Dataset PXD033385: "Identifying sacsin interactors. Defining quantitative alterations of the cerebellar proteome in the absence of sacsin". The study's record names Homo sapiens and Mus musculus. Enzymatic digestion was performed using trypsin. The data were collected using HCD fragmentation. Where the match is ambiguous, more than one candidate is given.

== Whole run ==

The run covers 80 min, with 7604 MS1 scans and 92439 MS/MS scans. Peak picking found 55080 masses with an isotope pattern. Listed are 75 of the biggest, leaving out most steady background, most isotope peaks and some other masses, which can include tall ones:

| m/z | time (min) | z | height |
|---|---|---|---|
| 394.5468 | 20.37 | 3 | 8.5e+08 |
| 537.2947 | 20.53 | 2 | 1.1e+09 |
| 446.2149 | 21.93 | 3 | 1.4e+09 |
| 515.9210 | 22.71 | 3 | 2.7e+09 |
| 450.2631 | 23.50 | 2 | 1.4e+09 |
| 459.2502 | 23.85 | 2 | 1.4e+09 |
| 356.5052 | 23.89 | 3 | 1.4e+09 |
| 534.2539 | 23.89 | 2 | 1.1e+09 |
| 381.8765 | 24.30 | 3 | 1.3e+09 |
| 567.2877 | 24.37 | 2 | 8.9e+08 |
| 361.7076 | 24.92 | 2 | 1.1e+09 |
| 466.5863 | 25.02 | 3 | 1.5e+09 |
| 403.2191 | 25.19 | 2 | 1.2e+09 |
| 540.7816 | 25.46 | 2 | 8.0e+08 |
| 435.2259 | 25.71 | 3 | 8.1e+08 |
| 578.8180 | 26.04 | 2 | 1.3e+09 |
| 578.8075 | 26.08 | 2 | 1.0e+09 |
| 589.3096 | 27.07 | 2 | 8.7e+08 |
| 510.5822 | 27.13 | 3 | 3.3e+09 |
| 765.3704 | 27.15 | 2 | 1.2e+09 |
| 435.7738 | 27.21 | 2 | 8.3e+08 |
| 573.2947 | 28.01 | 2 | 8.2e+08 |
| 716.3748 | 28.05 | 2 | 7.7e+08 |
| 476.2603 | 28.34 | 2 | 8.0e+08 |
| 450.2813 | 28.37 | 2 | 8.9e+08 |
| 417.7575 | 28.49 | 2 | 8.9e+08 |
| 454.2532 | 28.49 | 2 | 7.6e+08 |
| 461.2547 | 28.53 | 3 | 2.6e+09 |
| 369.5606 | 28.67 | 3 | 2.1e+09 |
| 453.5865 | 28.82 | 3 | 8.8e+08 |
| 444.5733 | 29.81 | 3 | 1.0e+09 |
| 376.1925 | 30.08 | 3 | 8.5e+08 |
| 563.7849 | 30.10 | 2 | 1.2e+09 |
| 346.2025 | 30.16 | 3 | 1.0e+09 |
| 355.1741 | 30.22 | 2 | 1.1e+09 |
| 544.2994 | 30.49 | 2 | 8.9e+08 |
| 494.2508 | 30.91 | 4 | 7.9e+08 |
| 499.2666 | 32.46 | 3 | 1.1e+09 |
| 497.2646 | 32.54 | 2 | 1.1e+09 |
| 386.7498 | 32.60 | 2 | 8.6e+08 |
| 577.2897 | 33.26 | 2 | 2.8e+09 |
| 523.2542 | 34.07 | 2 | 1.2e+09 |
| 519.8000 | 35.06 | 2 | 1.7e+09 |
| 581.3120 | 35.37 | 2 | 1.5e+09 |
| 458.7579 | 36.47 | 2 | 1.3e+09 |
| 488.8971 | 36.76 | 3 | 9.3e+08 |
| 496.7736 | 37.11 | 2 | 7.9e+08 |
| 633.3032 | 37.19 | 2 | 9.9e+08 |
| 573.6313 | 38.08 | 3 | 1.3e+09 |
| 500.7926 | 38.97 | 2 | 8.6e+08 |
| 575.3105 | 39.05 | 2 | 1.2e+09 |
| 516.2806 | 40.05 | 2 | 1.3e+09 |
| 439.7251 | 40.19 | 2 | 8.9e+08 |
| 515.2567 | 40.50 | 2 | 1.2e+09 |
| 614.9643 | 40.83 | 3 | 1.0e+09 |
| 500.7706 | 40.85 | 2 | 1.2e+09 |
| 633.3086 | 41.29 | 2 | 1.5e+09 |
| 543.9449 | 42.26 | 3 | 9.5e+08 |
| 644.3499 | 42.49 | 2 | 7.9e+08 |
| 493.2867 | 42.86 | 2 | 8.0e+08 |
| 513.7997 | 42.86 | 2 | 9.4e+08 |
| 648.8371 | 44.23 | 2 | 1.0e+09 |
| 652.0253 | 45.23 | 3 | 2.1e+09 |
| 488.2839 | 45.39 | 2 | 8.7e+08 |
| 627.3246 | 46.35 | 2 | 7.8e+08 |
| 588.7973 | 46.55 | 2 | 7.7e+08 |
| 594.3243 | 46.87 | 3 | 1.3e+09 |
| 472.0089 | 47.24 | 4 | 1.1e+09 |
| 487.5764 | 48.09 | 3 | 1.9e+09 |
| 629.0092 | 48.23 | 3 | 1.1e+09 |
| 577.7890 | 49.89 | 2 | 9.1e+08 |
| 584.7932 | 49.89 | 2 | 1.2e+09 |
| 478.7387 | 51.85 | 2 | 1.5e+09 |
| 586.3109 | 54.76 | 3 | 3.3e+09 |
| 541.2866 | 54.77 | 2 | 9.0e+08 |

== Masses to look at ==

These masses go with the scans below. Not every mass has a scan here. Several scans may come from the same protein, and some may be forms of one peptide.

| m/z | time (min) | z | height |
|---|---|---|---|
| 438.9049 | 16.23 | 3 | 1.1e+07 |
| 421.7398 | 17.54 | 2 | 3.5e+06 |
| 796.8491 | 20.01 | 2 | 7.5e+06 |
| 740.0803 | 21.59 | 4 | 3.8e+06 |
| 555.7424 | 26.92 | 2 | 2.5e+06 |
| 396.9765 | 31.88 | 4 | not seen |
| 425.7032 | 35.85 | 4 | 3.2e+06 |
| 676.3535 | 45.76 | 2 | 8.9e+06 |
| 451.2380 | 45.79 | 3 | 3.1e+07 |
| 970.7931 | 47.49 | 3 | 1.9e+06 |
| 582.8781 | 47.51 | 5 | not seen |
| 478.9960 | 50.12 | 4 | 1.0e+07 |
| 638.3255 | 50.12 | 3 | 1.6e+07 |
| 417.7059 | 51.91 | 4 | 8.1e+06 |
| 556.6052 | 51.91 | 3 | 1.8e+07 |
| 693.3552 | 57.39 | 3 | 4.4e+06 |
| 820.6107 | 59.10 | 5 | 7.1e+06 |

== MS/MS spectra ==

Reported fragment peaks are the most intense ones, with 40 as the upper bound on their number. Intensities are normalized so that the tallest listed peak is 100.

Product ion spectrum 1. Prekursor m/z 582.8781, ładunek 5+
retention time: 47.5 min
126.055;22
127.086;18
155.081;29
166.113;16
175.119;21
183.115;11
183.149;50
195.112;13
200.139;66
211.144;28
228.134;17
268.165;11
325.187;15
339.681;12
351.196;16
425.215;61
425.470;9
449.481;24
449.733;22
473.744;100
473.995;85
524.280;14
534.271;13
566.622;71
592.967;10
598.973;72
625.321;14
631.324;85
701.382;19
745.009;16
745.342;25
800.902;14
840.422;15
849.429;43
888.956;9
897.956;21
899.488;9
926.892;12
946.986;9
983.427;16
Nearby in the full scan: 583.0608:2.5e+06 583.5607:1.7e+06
Sequence: GPILMELQTYRYHGHSM(ox)SDPGVSYR
Confidence: weak, 55%
Other possibilities: GPILM(ox)ELQTYRYHGHSMSDPGVSYR (very weak, 30%)
The peaks do not settle the modification site.
From: Pyruvate dehydrogenase E1 component subunit alpha, somatic form, mitochondrial (Pdha1, P35486) (or a close relative)
Explained peaks, assuming the first: 175.119 -> y1; 425.215 -> y3; 524.280 -> y4; 339.681 -> y6++; 155.081 -> b2; 268.165 -> b3; 745.009 -> b19+++; 127.086 -> a2; 745.342 -> b19+++ M+1

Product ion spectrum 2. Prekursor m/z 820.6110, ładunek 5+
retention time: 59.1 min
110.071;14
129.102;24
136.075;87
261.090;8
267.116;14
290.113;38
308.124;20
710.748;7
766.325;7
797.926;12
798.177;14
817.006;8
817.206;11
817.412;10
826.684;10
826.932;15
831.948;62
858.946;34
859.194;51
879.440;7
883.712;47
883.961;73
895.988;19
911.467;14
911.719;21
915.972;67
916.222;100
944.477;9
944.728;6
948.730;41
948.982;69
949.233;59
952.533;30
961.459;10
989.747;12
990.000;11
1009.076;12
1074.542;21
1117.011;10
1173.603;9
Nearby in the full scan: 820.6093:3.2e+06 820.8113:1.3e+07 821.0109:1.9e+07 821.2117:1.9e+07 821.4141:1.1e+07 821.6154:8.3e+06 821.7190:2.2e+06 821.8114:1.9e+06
Sequence: GSYMEVEDNRSQVETEDLILKPGVVHVIDIDRGEEK
Confidence: strong, 90%
Other possibilities: none in contention
From: Aquaporin-4 (Aqp4, P55088)
Explained peaks: 961.459 -> y8; 1074.542 -> y9; 1173.603 -> y10; 831.948 -> y15++; 895.988 -> y16++; 952.533 -> y17++; 1009.076 -> y18++; 710.748 -> y19+++; 308.124 -> b3; 129.102 -> y1-H2O; 290.113 -> b3-H2O; 817.006 -> prec-H2O^5; 817.206 -> prec-NH3^5; 110.071 -> imm H; 136.075 -> imm Y; 817.412 -> prec-NH3^5 M+1

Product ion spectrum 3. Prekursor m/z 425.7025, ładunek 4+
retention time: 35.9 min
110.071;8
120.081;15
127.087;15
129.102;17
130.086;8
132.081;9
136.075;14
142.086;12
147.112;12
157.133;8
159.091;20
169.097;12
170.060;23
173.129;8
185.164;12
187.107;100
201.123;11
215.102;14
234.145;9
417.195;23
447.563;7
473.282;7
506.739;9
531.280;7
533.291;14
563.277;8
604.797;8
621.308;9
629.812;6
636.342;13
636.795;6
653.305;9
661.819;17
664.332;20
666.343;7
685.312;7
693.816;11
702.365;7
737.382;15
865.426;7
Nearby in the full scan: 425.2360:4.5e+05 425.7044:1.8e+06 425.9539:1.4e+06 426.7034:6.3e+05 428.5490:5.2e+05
Sequence: DVVNM(ox)LM(ox)YHDRFK
Confidence: very strong, 99%
Other possibilities: none in contention
From: Glycogen phosphorylase, brain form (Pygb, Q8CI94)
Explained peaks: 147.112 -> y1; 702.365 -> y5; 865.426 -> y6; 506.739 -> y7++; 563.277 -> y8++; 636.795 -> y9++; 693.816 -> y10++; 215.102 -> b2; 129.102 -> y1-H2O; 130.086 -> y1-NH3; 531.280 -> y8-CH4SO++; 604.797 -> y9-CH4SO++; 661.819 -> y10-CH4SO++; 187.107 -> a2; 110.071 -> imm H; 120.081 -> imm F; 136.075 -> imm Y

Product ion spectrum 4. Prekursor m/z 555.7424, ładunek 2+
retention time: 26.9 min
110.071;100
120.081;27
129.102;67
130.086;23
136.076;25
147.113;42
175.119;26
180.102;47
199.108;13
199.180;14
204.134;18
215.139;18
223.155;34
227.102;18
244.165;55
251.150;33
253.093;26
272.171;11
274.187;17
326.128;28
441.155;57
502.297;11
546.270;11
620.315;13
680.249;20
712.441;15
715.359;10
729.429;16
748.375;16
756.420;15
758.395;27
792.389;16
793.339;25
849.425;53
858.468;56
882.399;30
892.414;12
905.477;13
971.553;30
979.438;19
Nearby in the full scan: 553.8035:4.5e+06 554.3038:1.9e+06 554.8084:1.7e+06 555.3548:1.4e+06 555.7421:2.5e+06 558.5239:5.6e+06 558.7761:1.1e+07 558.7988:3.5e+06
Sequence: MSVIEEGDCK
Confidence: strong, 90%
Other possibilities: none in contention
From: Glycogen phosphorylase, brain form (Pygb, Q8CI94)
Explained peaks: 147.113 -> y1; 680.249 -> y6; 793.339 -> y7; 892.414 -> y8; 979.438 -> y9; 129.102 -> y1-H2O; 130.086 -> y1-NH3

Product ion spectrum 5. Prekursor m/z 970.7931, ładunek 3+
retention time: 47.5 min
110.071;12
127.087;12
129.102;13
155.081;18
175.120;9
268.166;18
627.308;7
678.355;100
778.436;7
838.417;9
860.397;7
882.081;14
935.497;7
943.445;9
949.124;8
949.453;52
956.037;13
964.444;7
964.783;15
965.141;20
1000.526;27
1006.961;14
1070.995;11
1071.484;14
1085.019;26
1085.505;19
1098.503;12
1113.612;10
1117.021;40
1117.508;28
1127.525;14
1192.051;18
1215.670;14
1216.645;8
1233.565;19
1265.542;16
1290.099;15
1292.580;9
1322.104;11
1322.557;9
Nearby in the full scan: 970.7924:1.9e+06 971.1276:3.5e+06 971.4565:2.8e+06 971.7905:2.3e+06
Sequence: GPILM(ox)ELQTYRYHGHSMSDPGVSYR
Confidence: very strong, 99%
Other possibilities: none in contention
From: Pyruvate dehydrogenase E1 component subunit alpha, somatic form, mitochondrial (Pdha1, P35486) (or a close relative)
Explained peaks: 175.120 -> y1; 678.355 -> y6; 1098.503 -> y10; 1292.580 -> y12; 1006.961 -> y17++; 1070.995 -> y18++; 1127.525 -> y19++; 1192.051 -> y20++; 1265.542 -> y21++; 1322.104 -> y22++; 155.081 -> b2; 268.166 -> b3; 838.417 -> b14++; 1117.021 -> b19++; 1233.565 -> y21-CH4SO++; 127.087 -> a2; 964.783 -> prec-H2O+++; 110.071 -> imm H

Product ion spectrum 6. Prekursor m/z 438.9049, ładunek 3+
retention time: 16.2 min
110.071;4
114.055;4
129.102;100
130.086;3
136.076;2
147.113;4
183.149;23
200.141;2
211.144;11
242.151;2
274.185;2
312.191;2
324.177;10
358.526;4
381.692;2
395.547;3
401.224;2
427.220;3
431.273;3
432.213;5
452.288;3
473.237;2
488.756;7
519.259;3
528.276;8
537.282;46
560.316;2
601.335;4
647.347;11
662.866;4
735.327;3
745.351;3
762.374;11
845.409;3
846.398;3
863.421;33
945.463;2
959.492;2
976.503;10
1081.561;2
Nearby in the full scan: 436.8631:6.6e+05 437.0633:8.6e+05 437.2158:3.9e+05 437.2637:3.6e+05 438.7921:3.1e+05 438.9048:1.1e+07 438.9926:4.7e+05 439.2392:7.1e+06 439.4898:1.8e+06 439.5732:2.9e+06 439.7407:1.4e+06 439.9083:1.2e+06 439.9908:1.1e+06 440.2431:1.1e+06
Sequence: (ac)-AKPLTDSERQK
Confidence: very strong, 99%
Other possibilities: none in contention
From: Glycogen phosphorylase, brain form (Pygb, Q8CI94)
Explained peaks: 147.113 -> y1; 431.273 -> y3; 560.316 -> y4; 647.347 -> y5; 324.177 -> y5++; 762.374 -> y6; 381.692 -> y6++; 863.421 -> y7; 432.213 -> y7++; 976.503 -> y8; 488.756 -> y8++; 537.282 -> y9++; 358.526 -> y9+++; 601.335 -> y10++; 401.224 -> y10+++; 114.055 -> b1; 242.151 -> b2; 452.288 -> b4; 129.102 -> y1-H2O; 130.086 -> y1-NH3; 745.351 -> y6-NH3; 845.409 -> y7-H2O; 846.398 -> y7-NH3; 528.276 -> y9-H2O++; 183.149 -> int(PL-CO); 211.144 -> int(PL); 312.191 -> int(PLT); 427.220 -> int(PLTD)

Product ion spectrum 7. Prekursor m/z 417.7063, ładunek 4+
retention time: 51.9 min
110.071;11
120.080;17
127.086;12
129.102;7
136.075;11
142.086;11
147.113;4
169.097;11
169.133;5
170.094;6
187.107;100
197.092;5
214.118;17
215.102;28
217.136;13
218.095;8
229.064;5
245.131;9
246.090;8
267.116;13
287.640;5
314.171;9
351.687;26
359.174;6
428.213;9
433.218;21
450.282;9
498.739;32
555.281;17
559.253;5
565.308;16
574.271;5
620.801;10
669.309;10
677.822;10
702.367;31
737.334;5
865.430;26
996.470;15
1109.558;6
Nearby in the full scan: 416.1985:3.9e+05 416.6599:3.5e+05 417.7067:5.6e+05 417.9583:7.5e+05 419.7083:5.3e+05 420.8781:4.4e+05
Relative to scan 3, this peptide measures about 31.98 Da lighter. Recurring here: that scan's b2, y1, y5 and y6. Moved by the same mass, divided by the ion's charge: that scan's y9++ to 620.801, y10++ to 677.822.
Sequence: DVVNMLMYHDRFK
Confidence: very strong, 99%
Other possibilities: none in contention
From: Glycogen phosphorylase, brain form (Pygb, Q8CI94)
Explained peaks: 147.113 -> y1; 450.282 -> y3; 565.308 -> y4; 702.367 -> y5; 351.687 -> y5++; 865.430 -> y6; 433.218 -> y6++; 996.470 -> y7; 498.739 -> y7++; 1109.558 -> y8; 555.281 -> y8++; 620.801 -> y9++; 677.822 -> y10++; 215.102 -> b2; 314.171 -> b3; 428.213 -> b4; 559.253 -> b5; 129.102 -> y1-H2O; 669.309 -> y10-NH3++; 197.092 -> b2-H2O; 187.107 -> a2; 214.118 -> int(VN); 217.136 -> int(ML-CO); 218.095 -> int(NM-CO); 245.131 -> int(ML); 246.090 -> int(NM); 359.174 -> int(NML); 110.071 -> imm H; 120.080 -> imm F; 136.075 -> imm Y

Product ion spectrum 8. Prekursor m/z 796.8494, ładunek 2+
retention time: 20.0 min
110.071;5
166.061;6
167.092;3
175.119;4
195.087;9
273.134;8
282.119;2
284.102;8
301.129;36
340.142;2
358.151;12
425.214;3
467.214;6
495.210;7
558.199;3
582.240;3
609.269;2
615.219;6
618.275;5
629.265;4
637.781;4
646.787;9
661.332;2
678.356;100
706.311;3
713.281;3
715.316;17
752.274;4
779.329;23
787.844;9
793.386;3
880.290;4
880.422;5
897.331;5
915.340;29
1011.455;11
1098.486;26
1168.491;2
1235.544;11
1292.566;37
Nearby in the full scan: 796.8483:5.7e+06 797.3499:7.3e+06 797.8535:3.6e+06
Compared with scan 5, this peptide measures about 1317.67 Da lighter. The peaks in common include that scan's y1, y6, y10 and y12.
Sequence: YHGHSMSDPGVSYR
Confidence: very strong, 99%
Other possibilities: none in contention
From: Pyruvate dehydrogenase E1 component subunit alpha, somatic form, mitochondrial (Pdha1, P35486) (or a close relative)
Explained peaks: 175.119 -> y1; 425.214 -> y3; 678.356 -> y6; 793.386 -> y7; 880.422 -> y8; 1011.455 -> y9; 1098.486 -> y10; 1235.544 -> y11; 618.275 -> y11++; 1292.566 -> y12; 646.787 -> y12++; 715.316 -> y13++; 301.129 -> b2; 358.151 -> b3; 495.210 -> b4; 582.240 -> b5; 713.281 -> b6; 915.340 -> b8; 1168.491 -> b11; 661.332 -> y6-NH3; 609.269 -> y11-H2O++; 637.781 -> y12-H2O++; 706.311 -> y13-H2O++; 340.142 -> b3-H2O; 897.331 -> b8-H2O; 273.134 -> a2; 467.214 -> a4; 787.844 -> prec-H2O++; 167.092 -> int(HG-CO); 195.087 -> int(HG); 282.119 -> int(GHS); 110.071 -> imm H

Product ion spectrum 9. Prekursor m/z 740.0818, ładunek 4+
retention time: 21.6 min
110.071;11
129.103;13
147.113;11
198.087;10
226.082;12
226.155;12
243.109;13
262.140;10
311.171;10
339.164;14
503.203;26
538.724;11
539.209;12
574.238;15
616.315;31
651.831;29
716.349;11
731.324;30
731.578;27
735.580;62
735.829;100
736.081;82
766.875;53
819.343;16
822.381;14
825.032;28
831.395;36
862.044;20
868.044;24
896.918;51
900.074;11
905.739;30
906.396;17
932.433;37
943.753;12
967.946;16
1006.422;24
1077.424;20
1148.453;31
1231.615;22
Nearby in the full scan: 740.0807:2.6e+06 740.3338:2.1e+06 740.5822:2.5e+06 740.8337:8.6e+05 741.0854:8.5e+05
Sequence: QNLEGDHNDAAMETEAPKSEGKEDVDK
Confidence: very strong, 99%
Other possibilities: none in contention
From: Heat shock 70 kDa protein 4L (Hspa4l, P48722)
Explained peaks: 147.113 -> y1; 262.140 -> y2; 1231.615 -> y11; 616.315 -> y11++; 651.831 -> y12++; 716.349 -> y13++; 766.875 -> y14++; 831.395 -> y15++; 896.918 -> y16++; 932.433 -> y17++; 967.946 -> y18++; 825.032 -> y23+++; 868.044 -> y24+++; 905.739 -> y25+++; 943.753 -> y26+++; 243.109 -> b2; 129.103 -> y1-H2O; 822.381 -> y15-H2O++; 226.082 -> b2-NH3; 339.164 -> b3-NH3; 503.203 -> b9-H2O++; 1077.424 -> b10-NH3; 538.724 -> b10-H2O++; 539.209 -> b10-NH3++; 1148.453 -> b11-NH3; 574.238 -> b11-H2O++; 735.580 -> prec-H2O++++; 735.829 -> prec-NH3++++; 226.155 -> int(PK); 110.071 -> imm H; 736.081 -> prec-NH3++++ M+1

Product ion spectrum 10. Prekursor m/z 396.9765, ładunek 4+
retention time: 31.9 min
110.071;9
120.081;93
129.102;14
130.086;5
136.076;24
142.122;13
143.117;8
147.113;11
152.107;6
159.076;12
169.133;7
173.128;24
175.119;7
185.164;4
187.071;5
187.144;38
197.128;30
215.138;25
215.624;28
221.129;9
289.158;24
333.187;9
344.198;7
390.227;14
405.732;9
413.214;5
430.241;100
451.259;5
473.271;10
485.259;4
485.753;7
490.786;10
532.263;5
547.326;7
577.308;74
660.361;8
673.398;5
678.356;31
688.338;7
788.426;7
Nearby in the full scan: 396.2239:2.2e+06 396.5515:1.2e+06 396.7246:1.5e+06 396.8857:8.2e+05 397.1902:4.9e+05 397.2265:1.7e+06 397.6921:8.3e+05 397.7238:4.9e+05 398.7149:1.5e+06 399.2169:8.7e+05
Sequence: YSQLLGLHEQLRK
Confidence: strong, 90%
Other possibilities: none in contention
From: Sorting nexin-17 (Snx17, Q8BVL3)
Explained peaks: 147.113 -> y1; 673.398 -> y5; 405.732 -> y6++; 490.786 -> y8++; 547.326 -> y9++; 129.102 -> y1-H2O; 130.086 -> y1-NH3; 110.071 -> imm H; 136.076 -> imm Y

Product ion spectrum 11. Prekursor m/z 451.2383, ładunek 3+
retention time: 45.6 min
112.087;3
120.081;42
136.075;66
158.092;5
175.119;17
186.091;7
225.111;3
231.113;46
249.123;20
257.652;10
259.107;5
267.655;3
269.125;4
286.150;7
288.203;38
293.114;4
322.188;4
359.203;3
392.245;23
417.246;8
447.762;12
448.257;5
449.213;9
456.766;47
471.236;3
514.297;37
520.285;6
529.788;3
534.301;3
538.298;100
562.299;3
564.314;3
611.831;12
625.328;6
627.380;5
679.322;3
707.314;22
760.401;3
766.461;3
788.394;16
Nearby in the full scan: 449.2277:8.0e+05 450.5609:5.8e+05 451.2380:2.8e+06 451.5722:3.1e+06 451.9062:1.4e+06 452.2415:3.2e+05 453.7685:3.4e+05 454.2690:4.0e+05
Sequence: EFYERLPELR
Confidence: very strong, 99%
Other possibilities: none in contention
From: Glycogen phosphorylase, brain form (Pygb, Q8CI94)
Explained peaks: 175.119 -> y1; 288.203 -> y2; 417.246 -> y3; 514.297 -> y4; 257.652 -> y4++; 627.380 -> y5; 392.245 -> y6++; 456.766 -> y7++; 538.298 -> y8++; 359.203 -> y8+++; 611.831 -> y9++; 158.092 -> y1-NH3; 766.461 -> y6-NH3; 447.762 -> y7-H2O++; 448.257 -> y7-NH3++; 529.788 -> y8-NH3++; 259.107 -> b2-H2O; 707.314 -> b5-H2O; 249.123 -> a2; 286.150 -> int(ER); 293.114 -> int(YE); 449.213 -> int(YER); 562.299 -> int(YERL); 112.087 -> imm R-NH3; 120.081 -> imm F; 136.075 -> imm Y

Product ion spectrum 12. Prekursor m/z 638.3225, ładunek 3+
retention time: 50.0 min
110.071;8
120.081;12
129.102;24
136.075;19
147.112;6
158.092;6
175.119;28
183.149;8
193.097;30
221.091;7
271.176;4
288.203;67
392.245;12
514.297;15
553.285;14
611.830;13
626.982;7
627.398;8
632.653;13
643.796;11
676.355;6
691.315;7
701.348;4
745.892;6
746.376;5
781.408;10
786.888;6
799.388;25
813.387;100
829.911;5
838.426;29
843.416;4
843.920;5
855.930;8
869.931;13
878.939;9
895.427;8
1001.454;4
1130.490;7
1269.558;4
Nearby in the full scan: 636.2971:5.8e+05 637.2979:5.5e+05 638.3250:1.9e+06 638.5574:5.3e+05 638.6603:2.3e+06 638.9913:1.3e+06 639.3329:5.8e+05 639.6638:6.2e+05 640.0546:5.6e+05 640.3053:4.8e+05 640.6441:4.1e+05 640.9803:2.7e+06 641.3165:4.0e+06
Compared with scan 11, this peptide measures about 561.25 Da heavier. Recurring here: scan 11's y1, y2, y4, y6++ and y9++.
Sequence: GYNAREFYERLPELR
Confidence: strong, 90%
Other possibilities: none in contention
From: Glycogen phosphorylase, brain form (Pygb, Q8CI94)
Explained peaks: 175.119 -> y1; 288.203 -> y2; 514.297 -> y4; 392.245 -> y6++; 611.830 -> y9++; 676.355 -> y10++; 221.091 -> b2; 691.315 -> b6; 1001.454 -> b8; 1130.490 -> b9; 643.796 -> b10++; 813.387 -> b13++; 869.931 -> b14++; 158.092 -> y1-NH3; 271.176 -> y2-NH3; 745.892 -> y11-NH3++; 781.408 -> y12-NH3++; 838.426 -> y13-NH3++; 1269.558 -> b10-NH3; 193.097 -> a2; 632.653 -> prec-NH3+++; 120.081 -> imm F; 136.075 -> imm Y

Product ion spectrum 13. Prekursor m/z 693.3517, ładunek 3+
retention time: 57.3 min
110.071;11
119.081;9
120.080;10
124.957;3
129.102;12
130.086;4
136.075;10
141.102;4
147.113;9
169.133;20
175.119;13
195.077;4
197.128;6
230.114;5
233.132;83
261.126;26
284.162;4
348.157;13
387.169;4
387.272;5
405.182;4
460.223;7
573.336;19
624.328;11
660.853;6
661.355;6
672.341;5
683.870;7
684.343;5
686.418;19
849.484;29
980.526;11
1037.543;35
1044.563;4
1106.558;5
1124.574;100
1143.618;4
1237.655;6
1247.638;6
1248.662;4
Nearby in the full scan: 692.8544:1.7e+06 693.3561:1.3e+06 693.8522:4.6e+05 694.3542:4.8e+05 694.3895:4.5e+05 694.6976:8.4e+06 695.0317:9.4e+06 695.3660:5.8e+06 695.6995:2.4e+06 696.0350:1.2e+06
Sequence: QRYEKM(ox)TSGMYLGEIVR selected as M+1
Confidence: strong, 90%
Other possibilities: none in contention
From: Hexokinase HKDC1 (Hkdc1, Q91W97)
Explained peaks: 175.119 -> y1; 387.272 -> y3; 573.336 -> y5; 686.418 -> y6; 849.484 -> y7; 980.526 -> y8; 1037.543 -> y9; 1124.574 -> y10; 1106.558 -> y10-H2O; 387.169 -> int(EKM(ox)-H2O); 405.182 -> int(EKM(ox)); 136.075 -> imm Y

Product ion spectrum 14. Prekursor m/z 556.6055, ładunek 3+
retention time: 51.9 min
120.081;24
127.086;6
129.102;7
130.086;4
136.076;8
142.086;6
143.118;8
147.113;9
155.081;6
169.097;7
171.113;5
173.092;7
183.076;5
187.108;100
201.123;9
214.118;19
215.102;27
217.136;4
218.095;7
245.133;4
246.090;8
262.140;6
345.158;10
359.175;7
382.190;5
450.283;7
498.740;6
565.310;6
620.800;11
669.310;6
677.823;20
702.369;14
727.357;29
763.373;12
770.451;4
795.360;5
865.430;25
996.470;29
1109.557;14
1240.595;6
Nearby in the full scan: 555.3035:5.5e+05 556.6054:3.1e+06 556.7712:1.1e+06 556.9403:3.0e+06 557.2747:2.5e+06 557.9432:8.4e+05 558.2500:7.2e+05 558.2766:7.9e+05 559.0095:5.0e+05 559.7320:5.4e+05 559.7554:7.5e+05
Same neutral mass as scan 7, in a different charge state and at about the same time. The peaks in common include scan 7's y4, y5, y6, y7, y7++, y8, y9++ and y10++.
Sequence: DVVNMLMYHDRFK
Confidence: very strong, 99%
Other possibilities: none in contention
From: Glycogen phosphorylase, brain form (Pygb, Q8CI94)
Explained peaks: 147.113 -> y1; 450.283 -> y3; 565.310 -> y4; 702.369 -> y5; 865.430 -> y6; 996.470 -> y7; 498.740 -> y7++; 1109.557 -> y8; 1240.595 -> y9; 620.800 -> y9++; 677.823 -> y10++; 727.357 -> y11++; 215.102 -> b2; 129.102 -> y1-H2O; 130.086 -> y1-NH3; 669.310 -> y10-NH3++; 187.108 -> a2; 214.118 -> int(VN); 217.136 -> int(ML-CO); 218.095 -> int(NM-CO); 245.133 -> int(ML); 246.090 -> int(NM); 345.158 -> int(VNM); 359.175 -> int(NML); 120.081 -> imm F; 136.076 -> imm Y

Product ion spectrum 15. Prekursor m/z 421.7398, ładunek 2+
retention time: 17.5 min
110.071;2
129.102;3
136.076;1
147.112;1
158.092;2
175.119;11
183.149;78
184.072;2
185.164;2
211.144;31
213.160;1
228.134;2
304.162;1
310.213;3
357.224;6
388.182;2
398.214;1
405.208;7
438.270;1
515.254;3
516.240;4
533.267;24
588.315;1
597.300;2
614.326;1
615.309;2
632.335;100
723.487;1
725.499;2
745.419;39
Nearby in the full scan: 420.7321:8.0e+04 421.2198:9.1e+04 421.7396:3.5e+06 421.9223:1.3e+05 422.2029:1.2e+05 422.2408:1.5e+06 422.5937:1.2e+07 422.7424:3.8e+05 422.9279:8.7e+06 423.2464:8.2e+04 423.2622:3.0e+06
Sequence: PIVQTER
Confidence: very strong, 99%
Other possibilities: none in contention
From: Heat shock 70 kDa protein 4L (Hspa4l, P48722)
Explained peaks: 175.119 -> y1; 304.162 -> y2; 405.208 -> y3; 533.267 -> y4; 632.335 -> y5; 745.419 -> y6; 211.144 -> b2; 310.213 -> b3; 438.270 -> b4; 158.092 -> y1-NH3; 388.182 -> y3-NH3; 515.254 -> y4-H2O; 516.240 -> y4-NH3; 614.326 -> y5-H2O; 615.309 -> y5-NH3; 183.149 -> a2; 185.164 -> int(IV-CO); 213.160 -> int(IV); 228.134 -> int(VQ)

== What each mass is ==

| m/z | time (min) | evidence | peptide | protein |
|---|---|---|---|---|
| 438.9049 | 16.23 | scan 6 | (ac)-AKPLTDSERQK | Pygb |
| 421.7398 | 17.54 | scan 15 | PIVQTER | Hspa4l |
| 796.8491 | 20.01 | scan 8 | YHGHSMSDPGVSYR | Pdha1 (or a close relative) |
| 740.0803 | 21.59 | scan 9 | QNLEGDHNDAAMETEAPKSEGKEDVDK | Hspa4l |
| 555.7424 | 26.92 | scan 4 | MSVIEEGDCK | Pygb |
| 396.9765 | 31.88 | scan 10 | YSQLLGLHEQLRK | Snx17 |
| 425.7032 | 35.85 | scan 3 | DVVNM(ox)LM(ox)YHDRFK | Pygb |
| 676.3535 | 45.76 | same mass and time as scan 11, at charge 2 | EFYERLPELR | Pygb |
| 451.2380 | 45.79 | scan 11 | EFYERLPELR | Pygb |
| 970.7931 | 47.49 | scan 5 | GPILM(ox)ELQTYRYHGHSMSDPGVSYR | Pdha1 (or a close relative) |
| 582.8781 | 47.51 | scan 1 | GPILMELQTYRYHGHSM(ox)SDPGVSYR (site uncertain) | Pdha1 (or a close relative) |
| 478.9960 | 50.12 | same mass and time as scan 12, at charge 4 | GYNAREFYERLPELR | Pygb |
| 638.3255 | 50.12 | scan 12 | GYNAREFYERLPELR | Pygb |
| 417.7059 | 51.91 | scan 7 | DVVNMLMYHDRFK | Pygb |
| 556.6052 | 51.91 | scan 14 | DVVNMLMYHDRFK | Pygb |
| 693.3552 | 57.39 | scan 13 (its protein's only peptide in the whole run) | QRYEKM(ox)TSGMYLGEIVR selected as M+1 | Hkdc1 (rests on one peptide) |
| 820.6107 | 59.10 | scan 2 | GSYMEVEDNRSQVETEDLILKPGVVHVIDIDRGEEK | Aqp4 |

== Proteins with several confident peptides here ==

- Scans 1, 5 and 8: 2 peptides of Pyruvate dehydrogenase E1 component subunit alpha, somatic form, mitochondrial (Pdha1, P35486). These scans cover residues 278-302 of its 390 residues. Each could also come from a close relative.
- Scans 3, 4, 6, 7, 11, 12 and 14: 5 peptides of Glycogen phosphorylase, brain form (Pygb, Q8CI94). These scans cover residues 2-12, 429-438, 726-740 and 761-773 of its 843 residues.
- Scans 9 and 15: 2 peptides of Heat shock 70 kDa protein 4L (Hspa4l, P48722). These scans cover residues 78-84 and 501-527 of its 838 residues.